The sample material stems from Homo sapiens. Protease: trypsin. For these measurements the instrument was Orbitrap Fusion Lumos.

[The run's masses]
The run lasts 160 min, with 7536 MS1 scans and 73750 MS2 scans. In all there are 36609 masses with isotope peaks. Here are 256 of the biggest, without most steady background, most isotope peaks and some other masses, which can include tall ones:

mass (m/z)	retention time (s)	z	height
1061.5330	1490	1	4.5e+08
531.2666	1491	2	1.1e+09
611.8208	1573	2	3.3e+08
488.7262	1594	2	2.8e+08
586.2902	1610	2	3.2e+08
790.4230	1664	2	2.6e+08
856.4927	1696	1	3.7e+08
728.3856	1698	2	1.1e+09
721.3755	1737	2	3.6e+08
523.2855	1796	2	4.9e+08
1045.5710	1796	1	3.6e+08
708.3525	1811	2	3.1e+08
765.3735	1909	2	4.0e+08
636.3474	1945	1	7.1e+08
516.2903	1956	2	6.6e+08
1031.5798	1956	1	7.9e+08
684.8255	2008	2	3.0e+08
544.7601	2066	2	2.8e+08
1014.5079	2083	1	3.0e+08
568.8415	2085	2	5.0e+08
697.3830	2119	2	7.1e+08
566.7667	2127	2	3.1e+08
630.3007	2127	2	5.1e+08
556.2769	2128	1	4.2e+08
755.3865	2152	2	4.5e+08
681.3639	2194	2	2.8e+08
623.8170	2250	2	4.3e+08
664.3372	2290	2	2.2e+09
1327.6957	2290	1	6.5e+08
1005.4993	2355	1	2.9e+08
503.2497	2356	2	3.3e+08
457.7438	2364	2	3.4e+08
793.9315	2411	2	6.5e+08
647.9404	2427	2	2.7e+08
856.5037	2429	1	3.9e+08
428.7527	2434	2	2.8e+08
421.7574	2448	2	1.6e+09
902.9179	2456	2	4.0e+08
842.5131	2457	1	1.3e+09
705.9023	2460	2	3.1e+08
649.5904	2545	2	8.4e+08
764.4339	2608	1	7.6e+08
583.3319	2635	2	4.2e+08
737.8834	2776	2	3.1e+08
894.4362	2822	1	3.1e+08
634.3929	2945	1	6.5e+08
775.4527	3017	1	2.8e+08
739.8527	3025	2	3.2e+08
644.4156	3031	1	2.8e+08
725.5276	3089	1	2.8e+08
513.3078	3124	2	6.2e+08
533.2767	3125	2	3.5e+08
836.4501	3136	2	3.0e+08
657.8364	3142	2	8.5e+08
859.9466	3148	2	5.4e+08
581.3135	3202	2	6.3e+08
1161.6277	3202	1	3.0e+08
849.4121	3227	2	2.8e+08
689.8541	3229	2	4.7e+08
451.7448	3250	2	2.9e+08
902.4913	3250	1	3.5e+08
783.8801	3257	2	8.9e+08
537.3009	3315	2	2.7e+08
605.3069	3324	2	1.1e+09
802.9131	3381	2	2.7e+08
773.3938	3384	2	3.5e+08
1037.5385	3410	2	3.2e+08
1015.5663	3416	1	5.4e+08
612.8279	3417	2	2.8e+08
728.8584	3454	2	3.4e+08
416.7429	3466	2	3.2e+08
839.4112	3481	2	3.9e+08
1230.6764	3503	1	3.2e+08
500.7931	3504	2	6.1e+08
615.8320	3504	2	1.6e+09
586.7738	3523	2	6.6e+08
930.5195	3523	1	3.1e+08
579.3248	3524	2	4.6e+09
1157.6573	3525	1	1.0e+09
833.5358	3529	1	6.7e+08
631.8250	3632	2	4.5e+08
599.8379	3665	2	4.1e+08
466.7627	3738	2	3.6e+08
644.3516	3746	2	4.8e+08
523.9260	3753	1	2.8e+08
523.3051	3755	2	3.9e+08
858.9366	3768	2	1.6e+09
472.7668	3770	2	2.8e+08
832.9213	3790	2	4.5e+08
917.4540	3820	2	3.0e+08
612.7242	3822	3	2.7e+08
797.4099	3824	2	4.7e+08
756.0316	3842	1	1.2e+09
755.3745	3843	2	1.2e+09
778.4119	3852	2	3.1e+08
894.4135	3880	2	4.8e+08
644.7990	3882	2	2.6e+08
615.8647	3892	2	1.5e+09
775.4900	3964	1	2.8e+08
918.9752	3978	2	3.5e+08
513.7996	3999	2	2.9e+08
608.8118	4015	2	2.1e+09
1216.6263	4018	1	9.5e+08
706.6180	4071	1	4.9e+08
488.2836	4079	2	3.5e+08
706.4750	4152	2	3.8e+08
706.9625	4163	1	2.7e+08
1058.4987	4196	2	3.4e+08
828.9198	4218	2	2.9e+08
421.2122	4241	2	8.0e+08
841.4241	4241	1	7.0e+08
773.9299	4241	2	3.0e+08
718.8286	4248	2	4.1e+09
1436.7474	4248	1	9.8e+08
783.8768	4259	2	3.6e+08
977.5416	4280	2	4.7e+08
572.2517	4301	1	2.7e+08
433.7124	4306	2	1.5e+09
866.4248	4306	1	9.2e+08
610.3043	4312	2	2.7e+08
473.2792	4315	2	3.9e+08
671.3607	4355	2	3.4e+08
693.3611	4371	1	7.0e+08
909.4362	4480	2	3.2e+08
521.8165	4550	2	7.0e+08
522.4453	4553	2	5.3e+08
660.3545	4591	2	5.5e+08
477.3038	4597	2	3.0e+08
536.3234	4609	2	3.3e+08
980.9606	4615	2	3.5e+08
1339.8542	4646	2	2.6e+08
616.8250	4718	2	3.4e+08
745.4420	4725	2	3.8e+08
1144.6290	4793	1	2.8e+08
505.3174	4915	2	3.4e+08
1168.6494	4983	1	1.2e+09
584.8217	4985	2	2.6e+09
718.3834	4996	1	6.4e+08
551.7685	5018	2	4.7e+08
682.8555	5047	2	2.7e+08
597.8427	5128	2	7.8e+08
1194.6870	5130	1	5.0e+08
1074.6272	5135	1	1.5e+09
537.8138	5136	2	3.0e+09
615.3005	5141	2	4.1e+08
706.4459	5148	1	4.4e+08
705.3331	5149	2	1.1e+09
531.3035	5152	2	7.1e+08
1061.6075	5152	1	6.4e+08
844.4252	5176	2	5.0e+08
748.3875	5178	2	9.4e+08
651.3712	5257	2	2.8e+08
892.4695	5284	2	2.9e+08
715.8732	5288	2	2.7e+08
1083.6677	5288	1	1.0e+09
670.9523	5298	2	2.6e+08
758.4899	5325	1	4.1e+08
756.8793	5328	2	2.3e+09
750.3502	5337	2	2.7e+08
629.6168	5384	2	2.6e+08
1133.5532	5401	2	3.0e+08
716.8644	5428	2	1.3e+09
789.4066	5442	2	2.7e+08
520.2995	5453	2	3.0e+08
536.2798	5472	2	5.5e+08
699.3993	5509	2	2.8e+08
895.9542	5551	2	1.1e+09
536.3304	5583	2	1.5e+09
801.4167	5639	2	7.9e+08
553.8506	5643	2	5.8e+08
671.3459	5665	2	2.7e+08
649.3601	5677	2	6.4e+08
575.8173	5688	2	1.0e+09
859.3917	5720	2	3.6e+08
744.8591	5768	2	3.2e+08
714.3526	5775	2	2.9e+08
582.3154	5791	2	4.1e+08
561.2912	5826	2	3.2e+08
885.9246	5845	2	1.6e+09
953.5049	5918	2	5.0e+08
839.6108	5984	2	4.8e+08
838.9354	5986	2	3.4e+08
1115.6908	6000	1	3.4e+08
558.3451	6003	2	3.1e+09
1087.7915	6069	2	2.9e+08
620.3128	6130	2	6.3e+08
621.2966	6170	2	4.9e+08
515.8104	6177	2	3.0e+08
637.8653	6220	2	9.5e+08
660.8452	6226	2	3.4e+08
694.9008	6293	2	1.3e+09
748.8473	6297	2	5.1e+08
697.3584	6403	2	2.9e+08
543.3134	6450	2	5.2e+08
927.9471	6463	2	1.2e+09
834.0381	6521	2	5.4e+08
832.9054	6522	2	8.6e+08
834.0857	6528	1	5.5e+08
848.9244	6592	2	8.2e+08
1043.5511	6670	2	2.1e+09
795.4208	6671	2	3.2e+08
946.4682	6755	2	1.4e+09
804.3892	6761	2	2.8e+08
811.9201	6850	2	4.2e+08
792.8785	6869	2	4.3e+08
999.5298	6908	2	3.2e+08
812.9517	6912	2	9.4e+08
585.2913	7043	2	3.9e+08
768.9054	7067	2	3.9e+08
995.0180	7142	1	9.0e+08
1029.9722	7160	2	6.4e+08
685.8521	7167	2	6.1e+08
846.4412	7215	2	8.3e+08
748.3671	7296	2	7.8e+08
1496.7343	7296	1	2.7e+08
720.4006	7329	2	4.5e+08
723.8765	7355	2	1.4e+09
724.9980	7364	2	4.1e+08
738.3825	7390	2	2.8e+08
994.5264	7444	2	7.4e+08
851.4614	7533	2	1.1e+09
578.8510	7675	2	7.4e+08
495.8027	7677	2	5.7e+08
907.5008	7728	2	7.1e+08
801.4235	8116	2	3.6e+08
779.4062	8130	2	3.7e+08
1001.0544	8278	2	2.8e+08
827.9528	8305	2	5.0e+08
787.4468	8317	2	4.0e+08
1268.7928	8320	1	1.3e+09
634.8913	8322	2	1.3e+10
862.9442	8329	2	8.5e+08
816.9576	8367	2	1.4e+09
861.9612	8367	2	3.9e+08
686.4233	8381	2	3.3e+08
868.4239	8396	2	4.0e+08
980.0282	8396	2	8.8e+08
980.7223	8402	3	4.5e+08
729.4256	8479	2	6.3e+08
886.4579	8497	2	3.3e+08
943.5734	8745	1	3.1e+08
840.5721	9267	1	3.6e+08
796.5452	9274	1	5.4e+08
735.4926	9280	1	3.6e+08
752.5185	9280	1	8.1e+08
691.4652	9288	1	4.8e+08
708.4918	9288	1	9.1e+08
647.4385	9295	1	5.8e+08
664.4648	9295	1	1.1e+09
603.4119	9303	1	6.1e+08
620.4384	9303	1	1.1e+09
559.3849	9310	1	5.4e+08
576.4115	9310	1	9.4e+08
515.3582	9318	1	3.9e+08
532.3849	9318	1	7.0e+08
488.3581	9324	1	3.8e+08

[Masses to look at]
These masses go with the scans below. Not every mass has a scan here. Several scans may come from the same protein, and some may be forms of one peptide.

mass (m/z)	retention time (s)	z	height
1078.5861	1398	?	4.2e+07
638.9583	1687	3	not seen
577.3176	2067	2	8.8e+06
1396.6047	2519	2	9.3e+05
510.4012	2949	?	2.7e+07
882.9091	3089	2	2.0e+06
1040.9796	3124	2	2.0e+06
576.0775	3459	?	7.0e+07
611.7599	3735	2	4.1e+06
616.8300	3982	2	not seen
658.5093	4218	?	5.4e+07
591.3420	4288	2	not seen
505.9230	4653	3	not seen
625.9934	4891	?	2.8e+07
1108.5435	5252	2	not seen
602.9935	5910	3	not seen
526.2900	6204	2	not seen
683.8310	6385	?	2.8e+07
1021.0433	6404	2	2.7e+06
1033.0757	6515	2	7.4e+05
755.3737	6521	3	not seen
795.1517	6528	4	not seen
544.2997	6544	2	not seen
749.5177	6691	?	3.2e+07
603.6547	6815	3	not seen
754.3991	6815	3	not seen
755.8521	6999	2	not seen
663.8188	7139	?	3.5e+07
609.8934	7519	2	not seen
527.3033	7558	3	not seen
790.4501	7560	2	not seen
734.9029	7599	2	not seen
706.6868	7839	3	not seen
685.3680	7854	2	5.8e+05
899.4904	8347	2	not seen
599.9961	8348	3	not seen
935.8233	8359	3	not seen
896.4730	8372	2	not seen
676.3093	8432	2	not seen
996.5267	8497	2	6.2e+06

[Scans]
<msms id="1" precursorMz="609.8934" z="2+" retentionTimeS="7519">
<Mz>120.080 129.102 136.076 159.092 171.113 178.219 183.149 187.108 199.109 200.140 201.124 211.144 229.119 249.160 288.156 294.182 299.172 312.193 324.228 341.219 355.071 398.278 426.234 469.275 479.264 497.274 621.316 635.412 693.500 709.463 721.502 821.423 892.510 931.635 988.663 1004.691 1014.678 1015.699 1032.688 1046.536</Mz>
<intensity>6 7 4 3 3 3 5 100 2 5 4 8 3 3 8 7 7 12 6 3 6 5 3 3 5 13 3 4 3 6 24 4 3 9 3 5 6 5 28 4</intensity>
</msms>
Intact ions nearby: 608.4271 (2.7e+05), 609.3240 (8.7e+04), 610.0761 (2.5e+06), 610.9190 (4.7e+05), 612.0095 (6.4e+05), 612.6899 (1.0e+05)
Peaks accounted for:
| m/z | ion |
|---|---|
| 187.108 | y2 |
| 1032.688 | b10 |
| 721.502 | b7 |
| 312.193 | int PLT |
| 931.635 | b9 |
| 288.156 | y3 |
| 211.144 | int PL |
| 294.182 | int PLT-H2O |
| 1014.678 | b10-H2O |
| 324.228 | int PLL |
| 183.149 | int PL-CO |
| 398.278 | b4 |
| 1004.691 | a10 |
| 635.412 | int PLLPLT |
| 171.113 | int LG |
| 693.500 | a7 |
| 199.109 | int TP |
Proposed peptide: KLGVPLLPLTPA (fair)
Protein: Malonate--CoA ligase ACSF3, mitochondrial (ACSF3, Q4G176), if the peptide is right

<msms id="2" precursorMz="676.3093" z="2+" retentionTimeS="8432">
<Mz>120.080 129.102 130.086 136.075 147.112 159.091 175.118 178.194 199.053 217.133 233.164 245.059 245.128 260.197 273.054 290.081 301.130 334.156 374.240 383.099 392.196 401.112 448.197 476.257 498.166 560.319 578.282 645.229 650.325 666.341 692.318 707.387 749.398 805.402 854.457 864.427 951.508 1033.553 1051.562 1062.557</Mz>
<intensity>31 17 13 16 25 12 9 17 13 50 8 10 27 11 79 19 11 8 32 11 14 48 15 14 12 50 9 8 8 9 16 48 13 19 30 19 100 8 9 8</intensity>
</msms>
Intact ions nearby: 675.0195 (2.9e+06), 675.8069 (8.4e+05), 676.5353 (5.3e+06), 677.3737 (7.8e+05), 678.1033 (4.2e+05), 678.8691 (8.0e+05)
Peaks accounted for:
| m/z | ion |
|---|---|
| 951.508 | y7 |
| 217.133 | int PF-CO |
| 560.319 | y4 |
| 401.112 | b3 |
| 707.387 | y5 |
| 374.240 | y3 |
| 120.080 | imm. F |
| 854.457 | y6 |
| 245.128 | int PF |
| 147.112 | y1 |
| 290.081 | b2 |
| 805.402 | int PFFWNI |
| 129.102 | y1-H2O |
| 692.318 | int PFFWN |
| 448.197 | int FWN |
| 392.196 | int PFF |
| 476.257 | y7^2 |
| 130.086 | y1-NH3 |
| 498.166 | b4 |
| 159.091 | imm. W |
| 301.130 | int WN |
| 260.197 | y2 |
| 383.099 | b3-H2O |
| 334.156 | int FW |
| 645.229 | b5 |
Proposed peptide: C(+57.02)EQ(-17.03)PFFWNIK (fair)
Protein: WD repeat and FYVE domain-containing protein 1 (WDFY1, Q8IWB7), if the peptide is right

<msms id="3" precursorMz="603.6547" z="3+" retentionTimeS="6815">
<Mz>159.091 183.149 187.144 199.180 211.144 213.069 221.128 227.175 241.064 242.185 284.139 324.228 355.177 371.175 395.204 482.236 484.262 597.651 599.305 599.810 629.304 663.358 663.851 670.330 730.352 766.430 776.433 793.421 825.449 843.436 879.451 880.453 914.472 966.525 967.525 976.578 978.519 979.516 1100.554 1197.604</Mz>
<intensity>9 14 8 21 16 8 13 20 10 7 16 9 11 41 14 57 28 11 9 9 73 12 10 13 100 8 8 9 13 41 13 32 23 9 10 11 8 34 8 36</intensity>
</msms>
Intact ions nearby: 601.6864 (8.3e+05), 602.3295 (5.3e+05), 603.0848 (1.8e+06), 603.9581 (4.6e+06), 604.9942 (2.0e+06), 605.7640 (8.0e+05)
Peaks accounted for:
| m/z | ion |
|---|---|
| 730.352 | y6 |
| 629.304 | y5 |
| 482.236 | y4 |
| 843.436 | y7 |
| 371.175 | b3 |
| 1197.604 | y10 |
| 484.262 | b4 |
| 914.472 | y8 |
| 199.180 | int LL-CO |
| 227.175 | int LL |
| 211.144 | int PL |
| 284.139 | int PW |
| 183.149 | int PL-CO |
| 395.204 | y3 |
| 663.358 | y11^2 |
| 355.177 | int PWA |
| 597.651 | precursor-H2O^3 |
| 967.525 | b8 iso1 |
| 966.525 | b8 |
| 599.810 | y10^2 iso1 |
| 599.305 | y10^2 |
| 159.091 | imm. W |
| 324.228 | int PLL |
| 776.433 | y13^2 |
| 1100.554 | y9 |
| 242.185 | int LK |
Proposed peptide: C(+57.02)PLLKPWALTFSYGR (firm)
Protein: Fructose-bisphosphate aldolase A (ALDOA, P04075)

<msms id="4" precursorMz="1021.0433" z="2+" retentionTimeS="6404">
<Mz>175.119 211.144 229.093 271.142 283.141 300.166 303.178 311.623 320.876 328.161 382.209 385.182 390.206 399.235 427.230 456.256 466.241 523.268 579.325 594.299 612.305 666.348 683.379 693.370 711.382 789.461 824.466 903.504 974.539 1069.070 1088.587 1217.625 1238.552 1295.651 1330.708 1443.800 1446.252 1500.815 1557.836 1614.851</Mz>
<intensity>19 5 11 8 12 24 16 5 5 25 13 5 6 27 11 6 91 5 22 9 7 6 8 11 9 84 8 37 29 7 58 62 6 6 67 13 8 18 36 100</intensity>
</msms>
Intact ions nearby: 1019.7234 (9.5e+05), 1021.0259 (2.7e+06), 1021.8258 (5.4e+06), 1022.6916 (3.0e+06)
Peaks accounted for:
| m/z | ion |
|---|---|
| 1614.851 | y15 |
| 466.241 | y3 |
| 789.461 | y6 |
| 1330.708 | y11 |
| 1217.625 | y10 |
| 1088.587 | y9 |
| 903.504 | y7 |
| 1557.836 | y14 |
| 974.539 | y8 |
| 399.235 | a6 |
| 328.161 | b5 |
| 300.166 | a5 |
| 579.325 | y4 |
| 175.119 | y1 |
| 1500.815 | y13 |
| 303.178 | y2 |
| 1443.800 | y12 |
| 283.141 | int ANP |
| 229.093 | int GGGG |
| 693.370 | b10-H2O |
| 427.230 | b6 |
| 711.382 | b10 |
| 824.466 | b11 |
| 683.379 | a10 |
| 271.142 | b4 |
| 211.144 | int PL |
| 523.268 | b8-H2O |
Proposed peptide: VGGGGVGGGLLENANPLIYQR (firm)
Protein: Cytosolic iron-sulfur assembly component 2B (CIAO2B, Q9Y3D0)

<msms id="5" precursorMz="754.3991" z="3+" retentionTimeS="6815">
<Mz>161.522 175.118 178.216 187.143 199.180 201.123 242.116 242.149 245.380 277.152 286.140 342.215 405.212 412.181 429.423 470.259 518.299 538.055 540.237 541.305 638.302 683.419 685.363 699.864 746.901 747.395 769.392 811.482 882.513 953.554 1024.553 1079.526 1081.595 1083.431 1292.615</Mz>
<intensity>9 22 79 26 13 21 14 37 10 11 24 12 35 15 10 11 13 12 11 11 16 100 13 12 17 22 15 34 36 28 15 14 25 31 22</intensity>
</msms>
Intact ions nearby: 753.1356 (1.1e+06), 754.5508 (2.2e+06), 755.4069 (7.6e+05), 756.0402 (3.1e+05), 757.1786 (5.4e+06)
Peaks accounted for:
| m/z | ion |
|---|---|
| 683.419 | y6 |
| 242.149 | int GLA |
| 882.513 | y8 |
| 811.482 | y7 |
| 953.554 | y9 |
| 1081.595 | y11 |
| 286.140 | b3 |
| 175.118 | y1 |
| 201.123 | a2 |
| 746.901 | y16^2 |
| 638.302 | b7-H2O |
| 412.181 | int PGGAE |
| 342.215 | y6^2 |
| 541.305 | b6 |
| 470.259 | b5 |
Proposed peptide: DLGLAADLPGGAEGAAAQPQAVLR (good)
Protein: Solute carrier family 38 member 10 (SLC38A10, Q9HBR0)

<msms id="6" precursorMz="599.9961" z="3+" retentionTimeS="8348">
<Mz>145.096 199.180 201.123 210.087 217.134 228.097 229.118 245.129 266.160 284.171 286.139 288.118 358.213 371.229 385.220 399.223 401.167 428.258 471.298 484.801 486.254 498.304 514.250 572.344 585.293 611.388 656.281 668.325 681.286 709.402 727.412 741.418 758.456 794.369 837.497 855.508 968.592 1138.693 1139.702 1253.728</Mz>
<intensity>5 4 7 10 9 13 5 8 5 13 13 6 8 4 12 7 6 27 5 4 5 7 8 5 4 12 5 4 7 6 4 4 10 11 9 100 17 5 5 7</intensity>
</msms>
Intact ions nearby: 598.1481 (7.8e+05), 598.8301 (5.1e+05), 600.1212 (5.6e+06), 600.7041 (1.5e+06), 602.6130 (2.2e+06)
Peaks accounted for:
| m/z | ion |
|---|---|
| 855.508 | y7 |
| 428.258 | y7^2 |
| 968.592 | y8 |
| 228.097 | b3-H2O |
| 284.171 | y2 |
| 286.139 | int LDG |
| 611.388 | y5 |
| 385.220 | y3 |
| 758.456 | y6 |
| 217.134 | int PF-CO |
| 837.497 | y7-H2O |
| 245.129 | int PF |
| 358.213 | int LPF |
| 399.223 | int LDGL |
| 498.304 | y4 |
| 1253.728 | y11 |
| 201.123 | int DL-CO |
| 401.167 | int DLDG |
| 709.402 | int PFLLTH |
| 288.118 | int TAD |
| 266.160 | y2-H2O |
| 1139.702 | y10 iso1 |
| 1138.693 | y10 |
| 471.298 | int LLPF |
| 229.118 | int DL |
| 572.344 | int PFLLT |
| 484.801 | y8^2 |
| 741.418 | y13^2 |
Proposed peptide: GSTADLDGLLPFLLTHK (firm)
Protein: Transient receptor potential cation channel subfamily V member 4 (TRPV4, Q9HBA0)

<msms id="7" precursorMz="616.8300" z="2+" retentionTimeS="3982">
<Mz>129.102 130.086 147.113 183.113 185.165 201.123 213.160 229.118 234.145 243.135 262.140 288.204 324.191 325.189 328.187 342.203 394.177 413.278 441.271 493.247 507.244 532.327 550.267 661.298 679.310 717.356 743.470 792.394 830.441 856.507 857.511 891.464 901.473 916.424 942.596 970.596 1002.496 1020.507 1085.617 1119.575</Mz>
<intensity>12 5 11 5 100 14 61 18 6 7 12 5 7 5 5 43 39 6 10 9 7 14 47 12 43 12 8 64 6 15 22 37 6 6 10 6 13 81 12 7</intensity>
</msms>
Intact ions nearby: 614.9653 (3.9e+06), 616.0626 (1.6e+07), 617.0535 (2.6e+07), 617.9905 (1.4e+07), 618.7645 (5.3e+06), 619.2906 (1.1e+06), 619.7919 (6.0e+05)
Peaks accounted for:
| m/z | ion |
|---|---|
| 185.165 | a2 |
| 1020.507 | y9 |
| 792.394 | y7 |
| 213.160 | b2 |
| 550.267 | y5 |
| 679.310 | y6 |
| 342.203 | b3 |
| 394.177 | y3 |
| 891.464 | y8 |
| 229.118 | int VE |
| 201.123 | int VE-CO |
| 1002.496 | y9-H2O |
| 661.298 | y6-H2O |
| 129.102 | y1-H2O |
| 147.113 | y1 |
| 441.271 | b4 |
| 493.247 | y4 |
| 324.191 | b3-H2O |
| 1119.575 | y10 |
| 243.135 | int LE |
| 234.145 | y2 |
| 413.278 | a4 |
| 130.086 | y1-NH3 |
| 328.187 | int VEV |
Proposed peptide: LVEVLEGVC(+57.02)SK (firm)
Protein: Protein disulfide isomerase CRELD1 (CRELD1, Q96HD1)

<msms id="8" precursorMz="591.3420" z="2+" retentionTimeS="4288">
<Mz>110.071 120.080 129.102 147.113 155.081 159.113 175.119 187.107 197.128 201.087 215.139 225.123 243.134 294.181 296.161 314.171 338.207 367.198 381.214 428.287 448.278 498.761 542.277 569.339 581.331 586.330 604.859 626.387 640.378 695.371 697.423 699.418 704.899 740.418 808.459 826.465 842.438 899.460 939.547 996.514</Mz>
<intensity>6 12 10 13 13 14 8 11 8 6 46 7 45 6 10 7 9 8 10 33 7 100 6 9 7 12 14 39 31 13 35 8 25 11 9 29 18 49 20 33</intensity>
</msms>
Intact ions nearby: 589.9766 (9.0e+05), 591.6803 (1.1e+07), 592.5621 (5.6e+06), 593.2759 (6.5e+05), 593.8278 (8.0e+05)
Peaks accounted for:
| m/z | ion |
|---|---|
| 215.139 | a2 |
| 243.134 | b2 |
| 626.387 | y6 |
| 697.423 | y7 |
| 428.287 | y4 |
| 826.465 | y8 |
| 939.547 | y9 |
| 147.113 | y1 |
| 296.161 | int PTP |
| 129.102 | y1-H2O |
| 338.207 | b3-H2O |
| 808.459 | y8-H2O |
| 367.198 | int APTP |
| 314.171 | int LEA |
| 225.123 | b2-H2O |
Proposed peptide: ELLEAPTPALK (firm)
Protein: Glycogen [starch] synthase, muscle (GYS1, P13807)

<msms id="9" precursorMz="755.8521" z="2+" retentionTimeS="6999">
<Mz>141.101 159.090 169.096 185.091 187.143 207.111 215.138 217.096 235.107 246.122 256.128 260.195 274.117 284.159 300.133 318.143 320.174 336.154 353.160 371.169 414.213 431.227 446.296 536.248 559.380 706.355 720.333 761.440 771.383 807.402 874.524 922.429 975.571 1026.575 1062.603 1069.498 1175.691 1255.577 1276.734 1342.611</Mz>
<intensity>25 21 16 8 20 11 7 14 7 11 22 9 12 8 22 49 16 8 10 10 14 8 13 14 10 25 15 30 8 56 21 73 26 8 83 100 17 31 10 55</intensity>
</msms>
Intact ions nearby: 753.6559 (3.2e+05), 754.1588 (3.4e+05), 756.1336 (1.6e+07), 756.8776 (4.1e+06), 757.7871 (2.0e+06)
Peaks accounted for:
| m/z | ion |
|---|---|
| 1069.498 | y9 |
| 922.429 | y8 |
| 807.402 | y7 |
| 1342.611 | y11 |
| 1255.577 | y10 |
| 141.101 | a2 |
| 706.355 | y6 |
| 256.128 | b3 |
| 159.090 | imm. W |
| 320.174 | y2 |
| 169.096 | b2 |
| 720.333 | y12^2 |
| 536.248 | y4 |
| 274.117 | int SW |
| 246.122 | int SW-CO |
| 353.160 | int PSW-H2O |
| 371.169 | int PSW |
| 185.091 | int PS |
Proposed peptide: APSWFDTGLSEMR(+14.02) (fair); alternatively APSWFDTGLSE(+14.02)MR (speculative)
The fragments leave the site open.
Protein: Alpha-crystallin B chain (CRYAB, P02511)

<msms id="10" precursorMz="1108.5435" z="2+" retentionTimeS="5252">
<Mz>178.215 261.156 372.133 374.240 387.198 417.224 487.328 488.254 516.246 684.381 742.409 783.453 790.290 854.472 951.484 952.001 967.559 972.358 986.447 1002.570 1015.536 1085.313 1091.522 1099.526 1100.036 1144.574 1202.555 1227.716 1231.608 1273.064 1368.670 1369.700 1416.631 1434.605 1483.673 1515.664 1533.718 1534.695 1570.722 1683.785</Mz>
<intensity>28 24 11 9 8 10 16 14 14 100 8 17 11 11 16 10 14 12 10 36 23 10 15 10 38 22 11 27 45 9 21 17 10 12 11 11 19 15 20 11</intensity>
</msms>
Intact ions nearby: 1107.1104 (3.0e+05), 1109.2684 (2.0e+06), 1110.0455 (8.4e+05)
Peaks accounted for:
| m/z | ion |
|---|---|
| 1100.036 | precursor-NH3^2 |
| 1002.570 | y9 |
| 1227.716 | y11 |
| 261.156 | y2 |
| 487.328 | y4 |
| 516.246 | int PGVFD |
| 972.358 | b9-NH3 |
| 372.133 | int PC(+57.02)N |
| 1099.526 | precursor-H2O^2 |
| 374.240 | y3 |
Proposed peptide: QATEGPC(+57.02)NMPKPGVFDLINK (good)
Protein: Enoyl-CoA delta isomerase 2 (ECI2, O75521)
Further peaks fit a co-eluting peptide: GFSLELSDHSETMVPVAGQGR [z=2] - y4 417.224, y7 684.381, y8 783.453, y10 1015.536, y13 1368.670

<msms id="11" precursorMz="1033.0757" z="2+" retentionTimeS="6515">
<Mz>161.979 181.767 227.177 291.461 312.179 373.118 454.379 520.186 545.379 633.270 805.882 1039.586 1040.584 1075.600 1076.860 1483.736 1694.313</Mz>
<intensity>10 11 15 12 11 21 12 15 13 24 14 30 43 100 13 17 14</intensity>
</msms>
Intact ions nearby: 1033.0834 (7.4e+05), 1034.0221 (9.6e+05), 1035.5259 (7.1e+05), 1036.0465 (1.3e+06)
Peaks accounted for: none made
Proposed peptide: unidentified

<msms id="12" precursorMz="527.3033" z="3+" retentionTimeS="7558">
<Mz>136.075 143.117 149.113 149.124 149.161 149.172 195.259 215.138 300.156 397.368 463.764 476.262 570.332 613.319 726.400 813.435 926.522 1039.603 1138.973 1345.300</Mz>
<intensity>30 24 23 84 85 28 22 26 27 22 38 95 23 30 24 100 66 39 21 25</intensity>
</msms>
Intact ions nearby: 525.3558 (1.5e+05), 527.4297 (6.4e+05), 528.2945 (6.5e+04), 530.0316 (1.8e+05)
Peaks accounted for:
| m/z | ion |
|---|---|
| 813.435 | y7 |
| 476.262 | y4 |
| 926.522 | y8 |
| 1039.603 | y9 |
| 463.764 | y8^2 |
| 613.319 | y5 |
| 300.156 | int GIE |
| 726.400 | y6 |
Proposed peptide: AGIEAVLLSLHPGFR (good)
Protein: GDP-D-glucose phosphorylase 1 (GDPGP1, Q6ZNW5)

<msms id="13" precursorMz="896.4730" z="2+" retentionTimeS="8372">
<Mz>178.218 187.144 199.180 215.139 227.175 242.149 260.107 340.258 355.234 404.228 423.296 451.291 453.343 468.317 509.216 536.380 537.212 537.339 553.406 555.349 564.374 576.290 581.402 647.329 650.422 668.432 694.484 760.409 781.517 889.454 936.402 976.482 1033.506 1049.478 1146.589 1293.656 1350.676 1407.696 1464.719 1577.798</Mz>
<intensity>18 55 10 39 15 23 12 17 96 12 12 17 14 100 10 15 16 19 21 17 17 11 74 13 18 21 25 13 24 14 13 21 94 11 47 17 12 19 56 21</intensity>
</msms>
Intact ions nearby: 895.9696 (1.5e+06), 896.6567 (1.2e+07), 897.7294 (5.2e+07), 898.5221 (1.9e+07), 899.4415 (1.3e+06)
Peaks accounted for:
| m/z | ion |
|---|---|
| 1033.506 | y10 |
| 1464.719 | y15 |
| 187.144 | a2 |
| 1146.589 | y11 |
| 215.139 | b2 |
| 242.149 | int ALG |
| 1577.798 | y16 |
| 976.482 | y9 |
| 1407.696 | y14 |
| 1293.656 | y12 |
| 889.454 | y8 |
| 647.329 | y6 |
| 760.409 | y7 |
| 1350.676 | y13 |
| 576.290 | y5 |
Proposed peptide: TIIGGGFLGSELAC(+57.02)ALGR (firm)
Protein: Apoptosis-inducing factor 1, mitochondrial (AIFM1, O95831)

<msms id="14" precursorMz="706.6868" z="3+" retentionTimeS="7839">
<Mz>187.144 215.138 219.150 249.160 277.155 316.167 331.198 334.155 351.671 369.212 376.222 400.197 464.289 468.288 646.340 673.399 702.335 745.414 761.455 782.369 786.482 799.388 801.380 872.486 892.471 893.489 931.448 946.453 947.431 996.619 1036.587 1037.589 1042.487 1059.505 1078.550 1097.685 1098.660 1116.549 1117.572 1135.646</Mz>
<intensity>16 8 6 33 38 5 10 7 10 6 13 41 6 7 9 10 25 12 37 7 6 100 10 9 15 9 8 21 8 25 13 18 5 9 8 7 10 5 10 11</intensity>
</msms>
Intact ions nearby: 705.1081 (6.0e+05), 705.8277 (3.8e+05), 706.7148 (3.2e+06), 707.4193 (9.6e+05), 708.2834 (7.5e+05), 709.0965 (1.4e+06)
Peaks accounted for:
| m/z | ion |
|---|---|
| 799.388 | y7 |
| 400.197 | y7^2 |
| 702.335 | y6 |
| 946.453 | y8 |
| 187.144 | a2 |
| 351.671 | y6^2 |
| 1059.505 | b11 |
| 215.138 | b2 |
| 931.448 | b9 |
| 782.369 | y7-NH3 |
| 1116.549 | y10 |
| 1042.487 | b11-NH3 |
Proposed peptide: TLMSAEANLAGLFPPNGMQR (good)
Protein: Lysosomal acid phosphatase (ACP2, P11117)

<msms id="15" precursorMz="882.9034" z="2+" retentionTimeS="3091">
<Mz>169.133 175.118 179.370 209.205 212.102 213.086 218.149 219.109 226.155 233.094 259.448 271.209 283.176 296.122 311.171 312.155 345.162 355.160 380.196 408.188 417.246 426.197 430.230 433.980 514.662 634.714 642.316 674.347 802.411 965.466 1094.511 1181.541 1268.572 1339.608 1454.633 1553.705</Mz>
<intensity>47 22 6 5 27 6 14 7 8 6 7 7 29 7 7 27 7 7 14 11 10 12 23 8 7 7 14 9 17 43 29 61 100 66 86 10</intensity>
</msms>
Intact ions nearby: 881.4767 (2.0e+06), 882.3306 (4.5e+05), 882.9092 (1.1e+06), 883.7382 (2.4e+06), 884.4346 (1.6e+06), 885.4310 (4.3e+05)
Peaks accounted for:
| m/z | ion |
|---|---|
| 1268.572 | y10 |
| 1454.633 | y12 |
| 1339.608 | y11 |
| 1181.541 | y9 |
| 965.466 | y7 |
| 1094.511 | y8 |
| 283.176 | a4 |
| 212.102 | b3 |
| 312.155 | int PVD |
| 175.118 | y1 |
| 802.411 | y6 |
| 426.197 | b5 |
| 408.188 | b5-H2O |
| 417.246 | y3 |
| 1553.705 | y13 |
| 674.347 | y5 |
| 311.171 | b4 |
Proposed peptide: GGPVDASSEYQQELER (firm)
Protein: ATP synthase peripheral stalk subunit F6, mitochondrial (ATP5PF, P18859)

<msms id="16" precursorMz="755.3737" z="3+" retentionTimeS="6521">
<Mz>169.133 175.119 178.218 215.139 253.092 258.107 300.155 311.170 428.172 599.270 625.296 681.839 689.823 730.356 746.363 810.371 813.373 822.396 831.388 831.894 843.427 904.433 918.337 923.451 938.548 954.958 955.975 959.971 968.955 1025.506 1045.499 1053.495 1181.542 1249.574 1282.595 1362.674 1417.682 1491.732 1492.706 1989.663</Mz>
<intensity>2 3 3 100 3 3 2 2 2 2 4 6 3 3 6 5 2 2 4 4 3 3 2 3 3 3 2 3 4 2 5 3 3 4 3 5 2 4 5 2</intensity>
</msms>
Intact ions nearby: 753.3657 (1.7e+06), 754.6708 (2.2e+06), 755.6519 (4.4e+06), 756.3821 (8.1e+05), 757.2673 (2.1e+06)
Peaks accounted for:
| m/z | ion |
|---|---|
| 215.139 | y2 |
| 746.363 | b13^2 |
| 681.839 | b12^2 |
| 1362.674 | b12 |
| 1045.499 | b9 |
| 1491.732 | b13 |
| 831.894 | b15-NH3^2 |
| 1249.574 | b11 |
| 968.955 | b18^2 |
| 625.296 | b11^2 |
| 831.388 | b15-H2O^2 |
| 730.356 | b6 |
| 258.107 | int AGE |
| 843.427 | b7 |
| 904.433 | b17^2 |
| 1025.506 | b19^2 |
| 300.155 | int GLE |
Proposed peptide: KTFSHELSDFGLESTAGEIPV (good)
Protein: Protein disulfide-isomerase A3 (PDIA3, P30101)

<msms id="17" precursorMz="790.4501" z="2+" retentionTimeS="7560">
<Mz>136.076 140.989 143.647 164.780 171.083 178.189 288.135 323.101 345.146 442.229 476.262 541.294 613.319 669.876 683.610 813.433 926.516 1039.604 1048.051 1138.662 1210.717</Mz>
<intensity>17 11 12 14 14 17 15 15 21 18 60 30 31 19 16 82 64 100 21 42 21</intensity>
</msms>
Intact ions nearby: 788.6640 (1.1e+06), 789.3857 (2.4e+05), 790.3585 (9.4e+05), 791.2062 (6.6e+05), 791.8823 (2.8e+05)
Same neutral mass as scan 12, in a different charge state and at about the same time. The peaks in common include scan 12's y4, y5, y7, y8 and y9.
Peaks accounted for:
| m/z | ion |
|---|---|
| 1039.604 | y9 |
| 813.433 | y7 |
| 926.516 | y8 |
| 476.262 | y4 |
| 1138.662 | y10 |
| 613.319 | y5 |
| 541.294 | b6 |
| 669.876 | y12^2 |
| 442.229 | b5 |
Proposed peptide: AGIEAVLLSLHPGFR (firm)
Protein: GDP-D-glucose phosphorylase 1 (GDPGP1, Q6ZNW5)

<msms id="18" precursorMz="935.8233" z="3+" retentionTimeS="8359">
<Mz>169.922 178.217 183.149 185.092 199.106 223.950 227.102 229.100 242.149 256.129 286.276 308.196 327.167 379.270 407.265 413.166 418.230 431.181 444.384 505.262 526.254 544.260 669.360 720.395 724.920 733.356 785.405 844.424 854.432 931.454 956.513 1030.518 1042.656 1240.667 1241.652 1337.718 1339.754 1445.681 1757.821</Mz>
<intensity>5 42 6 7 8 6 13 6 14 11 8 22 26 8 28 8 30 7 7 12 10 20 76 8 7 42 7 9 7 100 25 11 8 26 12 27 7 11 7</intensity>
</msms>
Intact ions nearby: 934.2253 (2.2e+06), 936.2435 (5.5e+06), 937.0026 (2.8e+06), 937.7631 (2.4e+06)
Peaks accounted for:
| m/z | ion |
|---|---|
| 931.454 | y9 |
| 669.360 | y13^2 |
| 733.356 | y7 |
| 418.230 | y4 |
| 407.265 | int PPLV |
| 1337.718 | y13 |
| 1240.667 | y12 |
| 308.196 | int PPL |
| 544.260 | b5 |
| 242.149 | int LQ |
| 227.102 | int PE |
| 505.262 | y5 |
| 1030.518 | y10 |
| 526.254 | b5-H2O |
| 413.166 | b4-H2O |
| 199.106 | int PT |
| 431.181 | b4 |
| 854.432 | b8-H2O |
| 185.092 | int SP |
| 785.405 | b7 |
| 229.100 | int PM |
Proposed peptide: ETEALLQSIGISPEPPLVPTPMSPSSK (good)
Protein: a variant or close relative of Cytoplasmic dynein 1 intermediate chain 1 (DYNC1I1, O14576)

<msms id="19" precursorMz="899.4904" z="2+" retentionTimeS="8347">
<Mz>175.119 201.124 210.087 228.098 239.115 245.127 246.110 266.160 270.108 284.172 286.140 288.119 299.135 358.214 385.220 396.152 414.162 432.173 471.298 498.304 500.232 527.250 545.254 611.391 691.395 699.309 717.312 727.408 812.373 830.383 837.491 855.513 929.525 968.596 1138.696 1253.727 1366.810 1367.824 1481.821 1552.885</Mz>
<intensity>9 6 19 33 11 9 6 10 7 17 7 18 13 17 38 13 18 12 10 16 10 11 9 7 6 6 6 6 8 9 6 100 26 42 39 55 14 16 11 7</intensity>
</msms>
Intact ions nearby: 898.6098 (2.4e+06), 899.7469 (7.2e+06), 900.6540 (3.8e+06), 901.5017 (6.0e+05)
The same neutral mass as scan 6, at another charge and at about the same time. Recurring here: that scan's y2, y3, y4, y5, y7, y8, y10 and y11.
Peaks accounted for:
| m/z | ion |
|---|---|
| 855.513 | y7 |
| 1253.727 | y11 |
| 968.596 | y8 |
| 1138.696 | y10 |
| 385.220 | y3 |
| 228.098 | b3-H2O |
| 288.119 | int TAD |
| 414.162 | b5-H2O |
| 284.172 | y2 |
| 358.214 | int LPF |
| 498.304 | y4 |
| 1367.824 | y12 iso1 |
| 1366.810 | y12 |
| 299.135 | b4-H2O |
| 432.173 | b5 |
| 527.250 | b6-H2O |
| 1481.821 | y13 |
| 239.115 | int TH |
| 471.298 | int LLPF |
| 266.160 | y2-H2O |
| 545.254 | b6 |
| 830.383 | b9 |
| 245.127 | int PF |
| 812.373 | b9-H2O |
| 1552.885 | y14 |
| 611.391 | y5 |
| 286.140 | int LDG |
| 270.108 | int TAD-H2O |
| 717.312 | b8 |
| 246.110 | b3 |
| 837.491 | y7-H2O |
Proposed peptide: GSTADLDGLLPFLLTHK (firm)
Protein: Transient receptor potential cation channel subfamily V member 4 (TRPV4, Q9HBA0)

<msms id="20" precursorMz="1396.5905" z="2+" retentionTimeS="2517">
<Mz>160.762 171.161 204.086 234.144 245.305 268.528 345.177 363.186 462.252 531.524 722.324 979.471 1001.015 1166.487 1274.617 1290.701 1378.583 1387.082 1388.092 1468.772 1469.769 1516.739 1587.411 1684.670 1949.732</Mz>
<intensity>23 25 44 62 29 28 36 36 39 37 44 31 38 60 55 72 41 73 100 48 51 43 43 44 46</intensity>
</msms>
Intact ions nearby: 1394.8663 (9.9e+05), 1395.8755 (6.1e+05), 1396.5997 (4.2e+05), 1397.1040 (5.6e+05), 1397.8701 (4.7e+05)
Peaks accounted for:
| m/z | ion |
|---|---|
| 1387.082 | precursor-H2O^2 |
| 234.144 | y2 |
| 1166.487 | y20^2 |
| 1949.732 | y16 |
| 722.324 | y6 |
| 1684.670 | y14 |
| 462.252 | y4 |
| 345.177 | y3-H2O |
| 363.186 | y3 |
| 979.471 | b9 |
Proposed peptide: ETQTPLATHQSEEDEEDEEMVESK at M+1 (good)
Protein: Cytoplasmic dynein 1 intermediate chain 1 (DYNC1I1, O14576)

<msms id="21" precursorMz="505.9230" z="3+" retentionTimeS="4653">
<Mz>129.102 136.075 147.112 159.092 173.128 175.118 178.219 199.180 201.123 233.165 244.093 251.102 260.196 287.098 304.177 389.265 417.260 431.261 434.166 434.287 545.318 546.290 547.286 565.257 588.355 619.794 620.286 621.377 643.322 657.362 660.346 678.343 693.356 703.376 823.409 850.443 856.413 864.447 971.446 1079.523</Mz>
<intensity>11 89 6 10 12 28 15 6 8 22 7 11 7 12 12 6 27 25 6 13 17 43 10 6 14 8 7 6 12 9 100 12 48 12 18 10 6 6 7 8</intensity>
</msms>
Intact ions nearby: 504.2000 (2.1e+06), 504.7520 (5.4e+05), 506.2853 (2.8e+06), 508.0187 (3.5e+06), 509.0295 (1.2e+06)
Peaks accounted for:
| m/z | ion |
|---|---|
| 660.346 | b5 |
| 136.075 | imm. Y |
| 693.356 | y6 |
| 546.290 | y5 |
| 417.260 | b3 |
| 431.261 | y4 |
| 823.409 | b6 |
| 545.318 | b4 |
| 287.098 | int DGN |
| 304.177 | b2 |
| 643.322 | b5-NH3 |
| 129.102 | y1-H2O |
| 971.446 | y8 |
| 244.093 | int QD |
| 260.196 | y2 |
| 856.413 | y7 |
| 389.265 | a3 |
| 147.112 | y1 |
| 434.166 | int FDGN |
Proposed peptide: RFLQDYFDGNLK (firm)
Protein: Protein disulfide-isomerase A3 (PDIA3, P30101)

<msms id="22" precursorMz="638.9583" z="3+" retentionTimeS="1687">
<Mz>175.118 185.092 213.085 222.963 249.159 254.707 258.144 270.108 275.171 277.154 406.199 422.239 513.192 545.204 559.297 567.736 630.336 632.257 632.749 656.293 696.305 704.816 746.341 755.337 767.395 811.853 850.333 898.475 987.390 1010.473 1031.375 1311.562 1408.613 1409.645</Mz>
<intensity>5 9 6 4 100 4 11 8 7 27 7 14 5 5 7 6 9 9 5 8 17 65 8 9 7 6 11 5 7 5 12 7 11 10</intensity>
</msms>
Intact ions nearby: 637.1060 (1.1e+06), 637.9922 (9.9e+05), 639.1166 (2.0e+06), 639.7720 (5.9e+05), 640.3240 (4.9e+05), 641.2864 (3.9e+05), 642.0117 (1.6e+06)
Peaks accounted for:
| m/z | ion |
|---|---|
| 249.159 | a2 |
| 704.816 | y12^2 |
| 277.154 | b2 |
| 696.305 | y12-NH3^2 |
| 422.239 | y3 |
| 1408.613 | y12 |
| 258.144 | y2-NH3 |
| 630.336 | y5 |
| 755.337 | y13^2 |
| 746.341 | y13-H2O^2 |
| 270.108 | int PGD |
| 656.293 | y11^2 |
| 1311.562 | y11 |
| 406.199 | b3 |
| 275.171 | y2 |
| 559.297 | y4 |
| 767.395 | y6 |
| 811.853 | b14-H2O^2 |
| 513.192 | int PGDEN |
| 1010.473 | y8 |
Proposed peptide: YLETPGDENEHAHFQK (firm)
Protein: Amyloid-beta precursor protein (APP, P05067)

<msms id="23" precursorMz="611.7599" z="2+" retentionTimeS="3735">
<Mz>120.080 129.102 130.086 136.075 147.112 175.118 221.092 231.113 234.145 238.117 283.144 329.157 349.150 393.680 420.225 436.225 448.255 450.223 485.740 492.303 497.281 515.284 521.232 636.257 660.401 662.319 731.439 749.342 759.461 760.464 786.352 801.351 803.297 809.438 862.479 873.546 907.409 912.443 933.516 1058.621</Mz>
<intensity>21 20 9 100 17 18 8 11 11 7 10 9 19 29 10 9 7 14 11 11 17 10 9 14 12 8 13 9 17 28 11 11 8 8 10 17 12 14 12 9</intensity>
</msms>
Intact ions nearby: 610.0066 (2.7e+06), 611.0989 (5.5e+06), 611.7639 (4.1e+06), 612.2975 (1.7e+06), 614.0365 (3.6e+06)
Peaks accounted for:
| m/z | ion |
|---|---|
| 136.075 | imm. Y |
| 120.080 | imm. F |
| 129.102 | y1-H2O |
| 147.112 | y1 |
| 801.351 | y6 |
| 234.145 | y2 |
| 231.113 | a2 |
| 420.225 | y3 |
| 130.086 | y1-NH3 |
| 803.297 | b6 |
Proposed peptide: (-17.03)-QFYDEHWSK (firm)
Protein: Cytoplasmic dynein 1 intermediate chain 1 (DYNC1I1, O14576)

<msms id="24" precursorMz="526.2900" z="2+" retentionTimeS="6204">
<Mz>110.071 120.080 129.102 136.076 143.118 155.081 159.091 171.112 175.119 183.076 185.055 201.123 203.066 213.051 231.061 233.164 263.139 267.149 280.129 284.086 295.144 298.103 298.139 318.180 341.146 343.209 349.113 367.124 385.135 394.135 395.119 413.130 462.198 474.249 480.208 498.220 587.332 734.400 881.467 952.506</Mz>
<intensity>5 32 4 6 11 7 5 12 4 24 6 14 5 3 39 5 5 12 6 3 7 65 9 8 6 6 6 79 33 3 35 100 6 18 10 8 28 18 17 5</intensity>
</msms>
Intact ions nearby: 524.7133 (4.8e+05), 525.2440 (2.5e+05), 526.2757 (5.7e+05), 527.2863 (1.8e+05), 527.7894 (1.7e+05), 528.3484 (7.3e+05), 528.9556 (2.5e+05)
Peaks accounted for:
| m/z | ion |
|---|---|
| 120.080 | imm. F |
| 587.332 | y5 |
| 734.400 | y6 |
| 474.249 | y4 |
| 881.467 | y7 |
| 171.112 | b2 |
| 143.118 | a2 |
| 318.180 | b3 |
| 343.209 | y3 |
| 952.506 | y8 |
| 175.119 | y1 |
Proposed peptide: VAFFIMPAR (firm)
Protein: Glycogen [starch] synthase, muscle (GYS1, P13807)

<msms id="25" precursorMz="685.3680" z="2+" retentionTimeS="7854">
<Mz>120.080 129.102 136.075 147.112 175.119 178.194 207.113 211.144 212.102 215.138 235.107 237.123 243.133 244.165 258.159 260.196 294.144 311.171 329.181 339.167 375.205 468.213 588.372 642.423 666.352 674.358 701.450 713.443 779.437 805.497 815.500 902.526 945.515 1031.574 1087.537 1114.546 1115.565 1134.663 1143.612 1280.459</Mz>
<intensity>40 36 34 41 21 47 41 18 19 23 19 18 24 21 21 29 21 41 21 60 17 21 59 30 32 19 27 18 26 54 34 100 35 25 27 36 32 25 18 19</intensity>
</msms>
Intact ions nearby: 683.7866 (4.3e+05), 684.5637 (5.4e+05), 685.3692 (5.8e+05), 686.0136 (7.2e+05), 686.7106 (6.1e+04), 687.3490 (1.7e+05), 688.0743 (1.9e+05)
Peaks accounted for:
| m/z | ion |
|---|---|
| 902.526 | y8 |
| 339.167 | b3 |
| 588.372 | y5 |
| 311.171 | a3 |
| 147.112 | y1 |
| 129.102 | y1-H2O |
| 815.500 | y7 |
| 260.196 | y2 |
| 701.450 | y6 |
| 1031.574 | y9 |
| 468.213 | b4 |
| 329.181 | int NLT |
Proposed peptide: (-17.03)-QNLESNLTNLIK (firm)
Protein: E3 ubiquitin-protein ligase Midline-1 (MID1, O15344)

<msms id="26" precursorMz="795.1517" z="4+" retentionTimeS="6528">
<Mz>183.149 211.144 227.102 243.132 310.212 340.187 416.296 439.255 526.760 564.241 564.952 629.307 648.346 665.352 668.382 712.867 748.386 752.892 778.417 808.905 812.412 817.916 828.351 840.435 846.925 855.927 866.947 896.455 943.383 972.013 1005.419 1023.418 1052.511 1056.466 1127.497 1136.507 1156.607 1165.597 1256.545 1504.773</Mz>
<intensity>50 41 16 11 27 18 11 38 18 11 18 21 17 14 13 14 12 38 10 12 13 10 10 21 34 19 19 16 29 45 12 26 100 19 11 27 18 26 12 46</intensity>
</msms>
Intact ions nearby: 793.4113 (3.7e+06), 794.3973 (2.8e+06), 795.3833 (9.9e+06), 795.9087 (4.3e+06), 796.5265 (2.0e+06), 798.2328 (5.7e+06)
Peaks accounted for:
| m/z | ion |
|---|---|
| 1052.511 | y9 |
| 183.149 | int PI-CO |
| 1504.773 | y13 |
| 972.013 | y17^2 |
| 211.144 | int PI |
| 752.892 | y13^2 |
| 439.255 | int PIVE |
| 310.212 | int IVP |
| 1136.507 | b10 |
| 1023.418 | b9 |
| 1165.597 | y10 |
| 840.435 | y7 |
| 866.947 | y15^2 |
| 526.760 | y9^2 |
| 340.187 | int PEI |
| 648.346 | y17^3 |
| 227.102 | int EP |
| 665.352 | int PIVEPE |
| 668.382 | y5 |
| 808.905 | y14-NH3^2 |
| 1005.419 | b9-H2O |
| 243.132 | int EI |
| 416.296 | y3 |
Proposed peptide: YASIC(+57.02)QQN(+0.98)GIVPIVEPEILPDGDHDLKR (fair)
Protein: Fructose-bisphosphate aldolase A (ALDOA, P04075) (or a close relative), if the peptide is right

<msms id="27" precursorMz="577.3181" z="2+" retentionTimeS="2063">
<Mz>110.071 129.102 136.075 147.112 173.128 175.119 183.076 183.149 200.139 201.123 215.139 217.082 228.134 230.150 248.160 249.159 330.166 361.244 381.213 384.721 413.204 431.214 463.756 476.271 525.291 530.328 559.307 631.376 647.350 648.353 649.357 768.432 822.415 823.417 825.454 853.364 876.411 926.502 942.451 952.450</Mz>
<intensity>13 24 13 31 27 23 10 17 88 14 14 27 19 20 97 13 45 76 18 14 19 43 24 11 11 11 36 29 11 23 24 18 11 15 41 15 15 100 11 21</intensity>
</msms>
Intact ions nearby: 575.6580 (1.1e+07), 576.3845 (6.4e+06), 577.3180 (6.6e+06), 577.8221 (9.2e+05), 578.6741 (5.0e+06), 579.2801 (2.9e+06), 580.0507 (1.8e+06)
Peaks accounted for:
| m/z | ion |
|---|---|
| 926.502 | y8 |
| 200.139 | a2 |
| 825.454 | y7 |
| 631.376 | y5 |
| 463.756 | y8^2 |
| 175.119 | y1 |
| 228.134 | b2 |
| 768.432 | y6 |
| 384.721 | y6^2 |
| 110.071 | imm. H |
| 530.328 | y4 |
Proposed peptide: NITGHTLLER (firm)
Protein: Malonate--CoA ligase ACSF3, mitochondrial (ACSF3, Q4G176)

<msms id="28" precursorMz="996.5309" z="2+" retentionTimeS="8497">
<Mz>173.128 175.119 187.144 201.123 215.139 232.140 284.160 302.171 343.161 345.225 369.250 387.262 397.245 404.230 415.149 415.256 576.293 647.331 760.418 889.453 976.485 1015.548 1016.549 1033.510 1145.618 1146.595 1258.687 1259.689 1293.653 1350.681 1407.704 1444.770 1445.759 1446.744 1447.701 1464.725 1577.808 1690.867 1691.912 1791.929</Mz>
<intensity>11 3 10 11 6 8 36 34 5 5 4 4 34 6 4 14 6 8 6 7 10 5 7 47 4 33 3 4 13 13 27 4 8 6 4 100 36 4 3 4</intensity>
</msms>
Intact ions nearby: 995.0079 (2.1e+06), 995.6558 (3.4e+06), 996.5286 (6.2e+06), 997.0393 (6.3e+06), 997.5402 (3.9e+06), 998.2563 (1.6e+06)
Relative to scan 13, this peptide measures about 200.12 Da heavier. The peaks in common include that scan's y9, y10, y11, y12, y13, y14, y15 and y16. Shifted by that mass: scan 13's b2 to 415.256 (b4 here).
Peaks accounted for:
| m/z | ion |
|---|---|
| 1464.725 | y15 |
| 1033.510 | y10 |
| 1577.808 | y16 |
| 284.160 | b3-H2O |
| 302.171 | b3 |
| 397.245 | b4-H2O |
| 1146.595 | y11 |
| 1407.704 | y14 |
| 415.256 | b4 |
| 1350.681 | y13 |
| 1293.653 | y12 |
| 201.123 | b2 |
| 173.128 | a2 |
| 976.485 | y9 |
| 187.144 | int IT-CO |
| 232.140 | y2 |
| 647.331 | y6 |
| 889.453 | y8 |
| 576.293 | y5 |
| 760.418 | y7 |
| 215.139 | int IT |
| 345.225 | y3 |
| 1447.701 | y15-NH3 |
| 1791.929 | y18 |
| 387.262 | a4 |
| 175.119 | y1 |
Proposed peptide: SITIIGGGFLGSELAC(+57.02)ALGR (firm)
Protein: Apoptosis-inducing factor 1, mitochondrial (AIFM1, O95831)

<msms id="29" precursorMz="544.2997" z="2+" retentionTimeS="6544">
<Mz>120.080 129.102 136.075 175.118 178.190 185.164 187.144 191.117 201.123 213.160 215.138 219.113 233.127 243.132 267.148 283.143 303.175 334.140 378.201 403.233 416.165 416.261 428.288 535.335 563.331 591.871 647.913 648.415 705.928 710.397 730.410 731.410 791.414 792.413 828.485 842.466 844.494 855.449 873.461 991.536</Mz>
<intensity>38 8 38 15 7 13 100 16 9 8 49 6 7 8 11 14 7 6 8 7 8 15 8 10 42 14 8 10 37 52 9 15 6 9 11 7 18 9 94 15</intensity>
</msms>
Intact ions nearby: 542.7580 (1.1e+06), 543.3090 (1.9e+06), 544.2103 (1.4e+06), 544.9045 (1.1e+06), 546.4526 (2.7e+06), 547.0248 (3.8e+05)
Peaks accounted for:
| m/z | ion |
|---|---|
| 187.144 | a2 |
| 873.461 | y7 |
| 710.397 | y6 |
| 215.138 | b2 |
| 563.331 | y5 |
| 136.075 | imm. Y |
| 120.080 | imm. F |
| 416.261 | y4 |
| 175.118 | y1 |
| 378.201 | b3 |
| 303.175 | y3 |
Proposed peptide: TLYFFIAGR (firm)
Protein: Glycogen [starch] synthase, muscle (GYS1, P13807)

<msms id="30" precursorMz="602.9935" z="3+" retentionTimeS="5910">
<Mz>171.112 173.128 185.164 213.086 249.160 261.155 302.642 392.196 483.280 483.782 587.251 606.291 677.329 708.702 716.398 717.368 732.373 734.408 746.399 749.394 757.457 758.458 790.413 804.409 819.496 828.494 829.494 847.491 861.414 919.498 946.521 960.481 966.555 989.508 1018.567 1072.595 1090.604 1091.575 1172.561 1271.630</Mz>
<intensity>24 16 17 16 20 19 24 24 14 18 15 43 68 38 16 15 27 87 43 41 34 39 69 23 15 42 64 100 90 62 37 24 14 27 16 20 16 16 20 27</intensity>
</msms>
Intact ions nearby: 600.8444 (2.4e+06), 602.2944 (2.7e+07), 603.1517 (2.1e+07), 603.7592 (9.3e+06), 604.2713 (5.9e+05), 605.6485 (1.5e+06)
Peaks accounted for:
| m/z | ion |
|---|---|
| 847.491 | b7 |
| 861.414 | y8 |
| 734.408 | b6 |
| 960.481 | y9 |
| 392.196 | y3 |
| 302.642 | y5^2 |
| 1072.595 | b10-H2O |
| 261.155 | y2 |
| 716.398 | b6-H2O |
| 819.496 | a7 |
| 587.251 | y5-NH3 |
Proposed peptide: KLYESLLVGSLPDMNK (good)
Protein: Glycogen [starch] synthase, muscle (GYS1, P13807)
Further peaks fit a co-eluting peptide: VAHALAEGLGVIAC(+57.02)IGEK [z=3] - b2 171.112, y5 606.291, y6 677.329, b8 749.394, y7 790.413, b10 919.498, b11 1018.567

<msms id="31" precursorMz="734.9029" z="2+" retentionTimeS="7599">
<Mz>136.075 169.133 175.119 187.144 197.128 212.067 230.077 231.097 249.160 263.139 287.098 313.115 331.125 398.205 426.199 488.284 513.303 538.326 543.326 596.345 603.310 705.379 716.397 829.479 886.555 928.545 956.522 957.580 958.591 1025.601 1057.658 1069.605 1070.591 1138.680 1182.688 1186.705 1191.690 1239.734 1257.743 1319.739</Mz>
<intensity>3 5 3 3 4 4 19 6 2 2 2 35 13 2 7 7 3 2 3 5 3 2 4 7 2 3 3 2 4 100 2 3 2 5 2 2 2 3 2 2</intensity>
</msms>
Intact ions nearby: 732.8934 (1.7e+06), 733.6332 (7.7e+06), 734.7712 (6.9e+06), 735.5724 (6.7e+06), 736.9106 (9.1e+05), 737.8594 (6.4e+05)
Peaks accounted for:
| m/z | ion |
|---|---|
| 1025.601 | y9 |
| 313.115 | b3-H2O |
| 230.077 | b2 |
| 331.125 | b3 |
| 426.199 | b4-H2O |
| 488.284 | y4 |
| 829.479 | y7 |
| 169.133 | int PV-CO |
| 1138.680 | y10 |
| 716.397 | y6 |
| 212.067 | b2-H2O |
| 197.128 | int PV |
| 175.119 | y1 |
| 513.303 | y9^2 |
| 603.310 | y5 |
| 1239.734 | y11 |
| 928.545 | y8 |
| 538.326 | int PVLLD |
Proposed peptide: NDTIPVLLDIAER (firm)
Protein: Transient receptor potential cation channel subfamily V member 4 (TRPV4, Q9HBA0)

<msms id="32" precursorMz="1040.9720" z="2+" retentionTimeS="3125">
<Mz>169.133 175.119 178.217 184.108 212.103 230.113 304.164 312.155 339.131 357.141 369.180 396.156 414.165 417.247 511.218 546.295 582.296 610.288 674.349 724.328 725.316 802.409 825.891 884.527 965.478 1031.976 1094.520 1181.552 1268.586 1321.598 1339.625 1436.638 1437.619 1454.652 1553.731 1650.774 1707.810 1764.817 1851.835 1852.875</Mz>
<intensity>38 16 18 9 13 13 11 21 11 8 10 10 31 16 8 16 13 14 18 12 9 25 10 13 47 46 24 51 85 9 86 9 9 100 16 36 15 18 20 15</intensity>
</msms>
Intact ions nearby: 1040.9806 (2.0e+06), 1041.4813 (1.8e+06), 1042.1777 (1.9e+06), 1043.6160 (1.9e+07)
Relative to scan 15, this peptide measures about 316.14 Da heavier. Recurring here: scan 15's y6, y7, y8, y9, y10, y11, y12 and y13.
Peaks accounted for:
| m/z | ion |
|---|---|
| 1454.652 | y12 |
| 1339.625 | y11 |
| 1268.586 | y10 |
| 1181.552 | y9 |
| 965.478 | y7 |
| 1031.976 | precursor-H2O^2 |
| 1650.774 | y14 |
| 414.165 | b5-NH3 |
| 802.409 | y6 |
| 1094.520 | y8 |
| 312.155 | int PVD |
| 1851.835 | y17 |
| 1764.817 | y16 |
| 674.349 | y5 |
| 175.119 | y1 |
| 546.295 | y4 |
| 417.247 | y3 |
| 1553.731 | y13 |
| 1707.810 | y15 |
| 610.288 | b7-NH3 |
| 230.113 | b2 |
| 212.103 | b2-H2O |
| 724.328 | b8-H2O |
| 304.164 | y2 |
| 825.891 | y14^2 |
| 369.180 | int GPVD |
| 725.316 | b8-NH3 |
| 1436.638 | y12-H2O |
| 1437.619 | y12-NH3 |
| 357.141 | b4-NH3 |
| 511.218 | b6-NH3 |
Proposed peptide: QTSGGPVDASSEYQQELER (firm)
Protein: ATP synthase peripheral stalk subunit F6, mitochondrial (ATP5PF, P18859)

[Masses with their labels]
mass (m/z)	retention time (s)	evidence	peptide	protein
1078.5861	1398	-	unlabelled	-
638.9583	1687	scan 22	YLETPGDENEHAHFQK	APP
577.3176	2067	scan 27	NITGHTLLER	ACSF3
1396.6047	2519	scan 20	ETQTPLATHQSEEDEEDEEMVESK at M+1	DYNC1I1
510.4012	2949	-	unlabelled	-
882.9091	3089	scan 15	GGPVDASSEYQQELER	ATP5PF
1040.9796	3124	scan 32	QTSGGPVDASSEYQQELER	ATP5PF
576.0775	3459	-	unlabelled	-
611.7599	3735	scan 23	(-17.03)-QFYDEHWSK	DYNC1I1
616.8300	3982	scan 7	LVEVLEGVC(+57.02)SK	CRELD1
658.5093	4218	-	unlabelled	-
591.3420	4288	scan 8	ELLEAPTPALK	GYS1
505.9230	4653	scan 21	RFLQDYFDGNLK	PDIA3
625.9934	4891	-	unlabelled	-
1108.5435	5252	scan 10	QATEGPC(+57.02)NMPKPGVFDLINK	ECI2
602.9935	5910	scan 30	KLYESLLVGSLPDMNK	GYS1
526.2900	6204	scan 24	VAFFIMPAR	GYS1
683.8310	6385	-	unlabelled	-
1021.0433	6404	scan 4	VGGGGVGGGLLENANPLIYQR	CIAO2B
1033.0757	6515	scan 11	unlabelled	-
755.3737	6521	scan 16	KTFSHELSDFGLESTAGEIPV	PDIA3
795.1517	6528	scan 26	YASIC(+57.02)QQN(+0.98)GIVPIVEPEILPDGDHDLKR (uncertain)	ALDOA (or a close relative), if the peptide is right
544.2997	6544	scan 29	TLYFFIAGR	GYS1
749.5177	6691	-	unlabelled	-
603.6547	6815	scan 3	C(+57.02)PLLKPWALTFSYGR	ALDOA
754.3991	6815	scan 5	DLGLAADLPGGAEGAAAQPQAVLR	SLC38A10
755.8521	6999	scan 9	APSWFDTGLSEMR(+14.02) (site uncertain)	CRYAB
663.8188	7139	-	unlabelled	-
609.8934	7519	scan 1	KLGVPLLPLTPA (uncertain)	ACSF3, if the peptide is right
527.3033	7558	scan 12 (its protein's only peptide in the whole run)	AGIEAVLLSLHPGFR	GDPGP1 (rests on one peptide)
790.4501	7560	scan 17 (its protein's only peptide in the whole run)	AGIEAVLLSLHPGFR	GDPGP1 (rests on one peptide)
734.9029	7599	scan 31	NDTIPVLLDIAER	TRPV4
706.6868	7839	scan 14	TLMSAEANLAGLFPPNGMQR	ACP2
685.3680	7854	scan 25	(-17.03)-QNLESNLTNLIK	MID1
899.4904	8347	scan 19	GSTADLDGLLPFLLTHK	TRPV4
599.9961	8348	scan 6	GSTADLDGLLPFLLTHK	TRPV4
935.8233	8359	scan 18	ETEALLQSIGISPEPPLVPTPMSPSSK	a variant or close relative of DYNC1I1
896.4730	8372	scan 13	TIIGGGFLGSELAC(+57.02)ALGR	AIFM1
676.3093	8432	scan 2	C(+57.02)EQ(-17.03)PFFWNIK (uncertain)	WDFY1, if the peptide is right
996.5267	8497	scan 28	SITIIGGGFLGSELAC(+57.02)ALGR	AIFM1

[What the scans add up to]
- Scans 6, 19 and 31: 2 peptides of Transient receptor potential cation channel subfamily V member 4 (TRPV4, Q9HBA0). These scans cover residues 161-177 and 207-219 of its 871 residues.
- Scans 8, 24, 29 and 30: 4 peptides of Glycogen [starch] synthase, muscle (GYS1, P13807). These scans cover residues 78-88, 323-331, 363-371 and 403-418 of its 737 residues.
- Scans 13 and 28: 2 peptides of Apoptosis-inducing factor 1, mitochondrial (AIFM1, O95831). These scans cover residues 302-321 of its 613 residues.
- Scans 15 and 32: 2 peptides of ATP synthase peripheral stalk subunit F6, mitochondrial (ATP5PF, P18859). These scans cover residues 55-73 of its 108 residues.
- Scans 16 and 21: 2 peptides of Protein disulfide-isomerase A3 (PDIA3, P30101). These scans cover residues 305-325 and 351-362 of its 505 residues.
- Scans 18, 20 and 23: 3 peptides of Cytoplasmic dynein 1 intermediate chain 1 (DYNC1I1, O14576) or of its close relatives.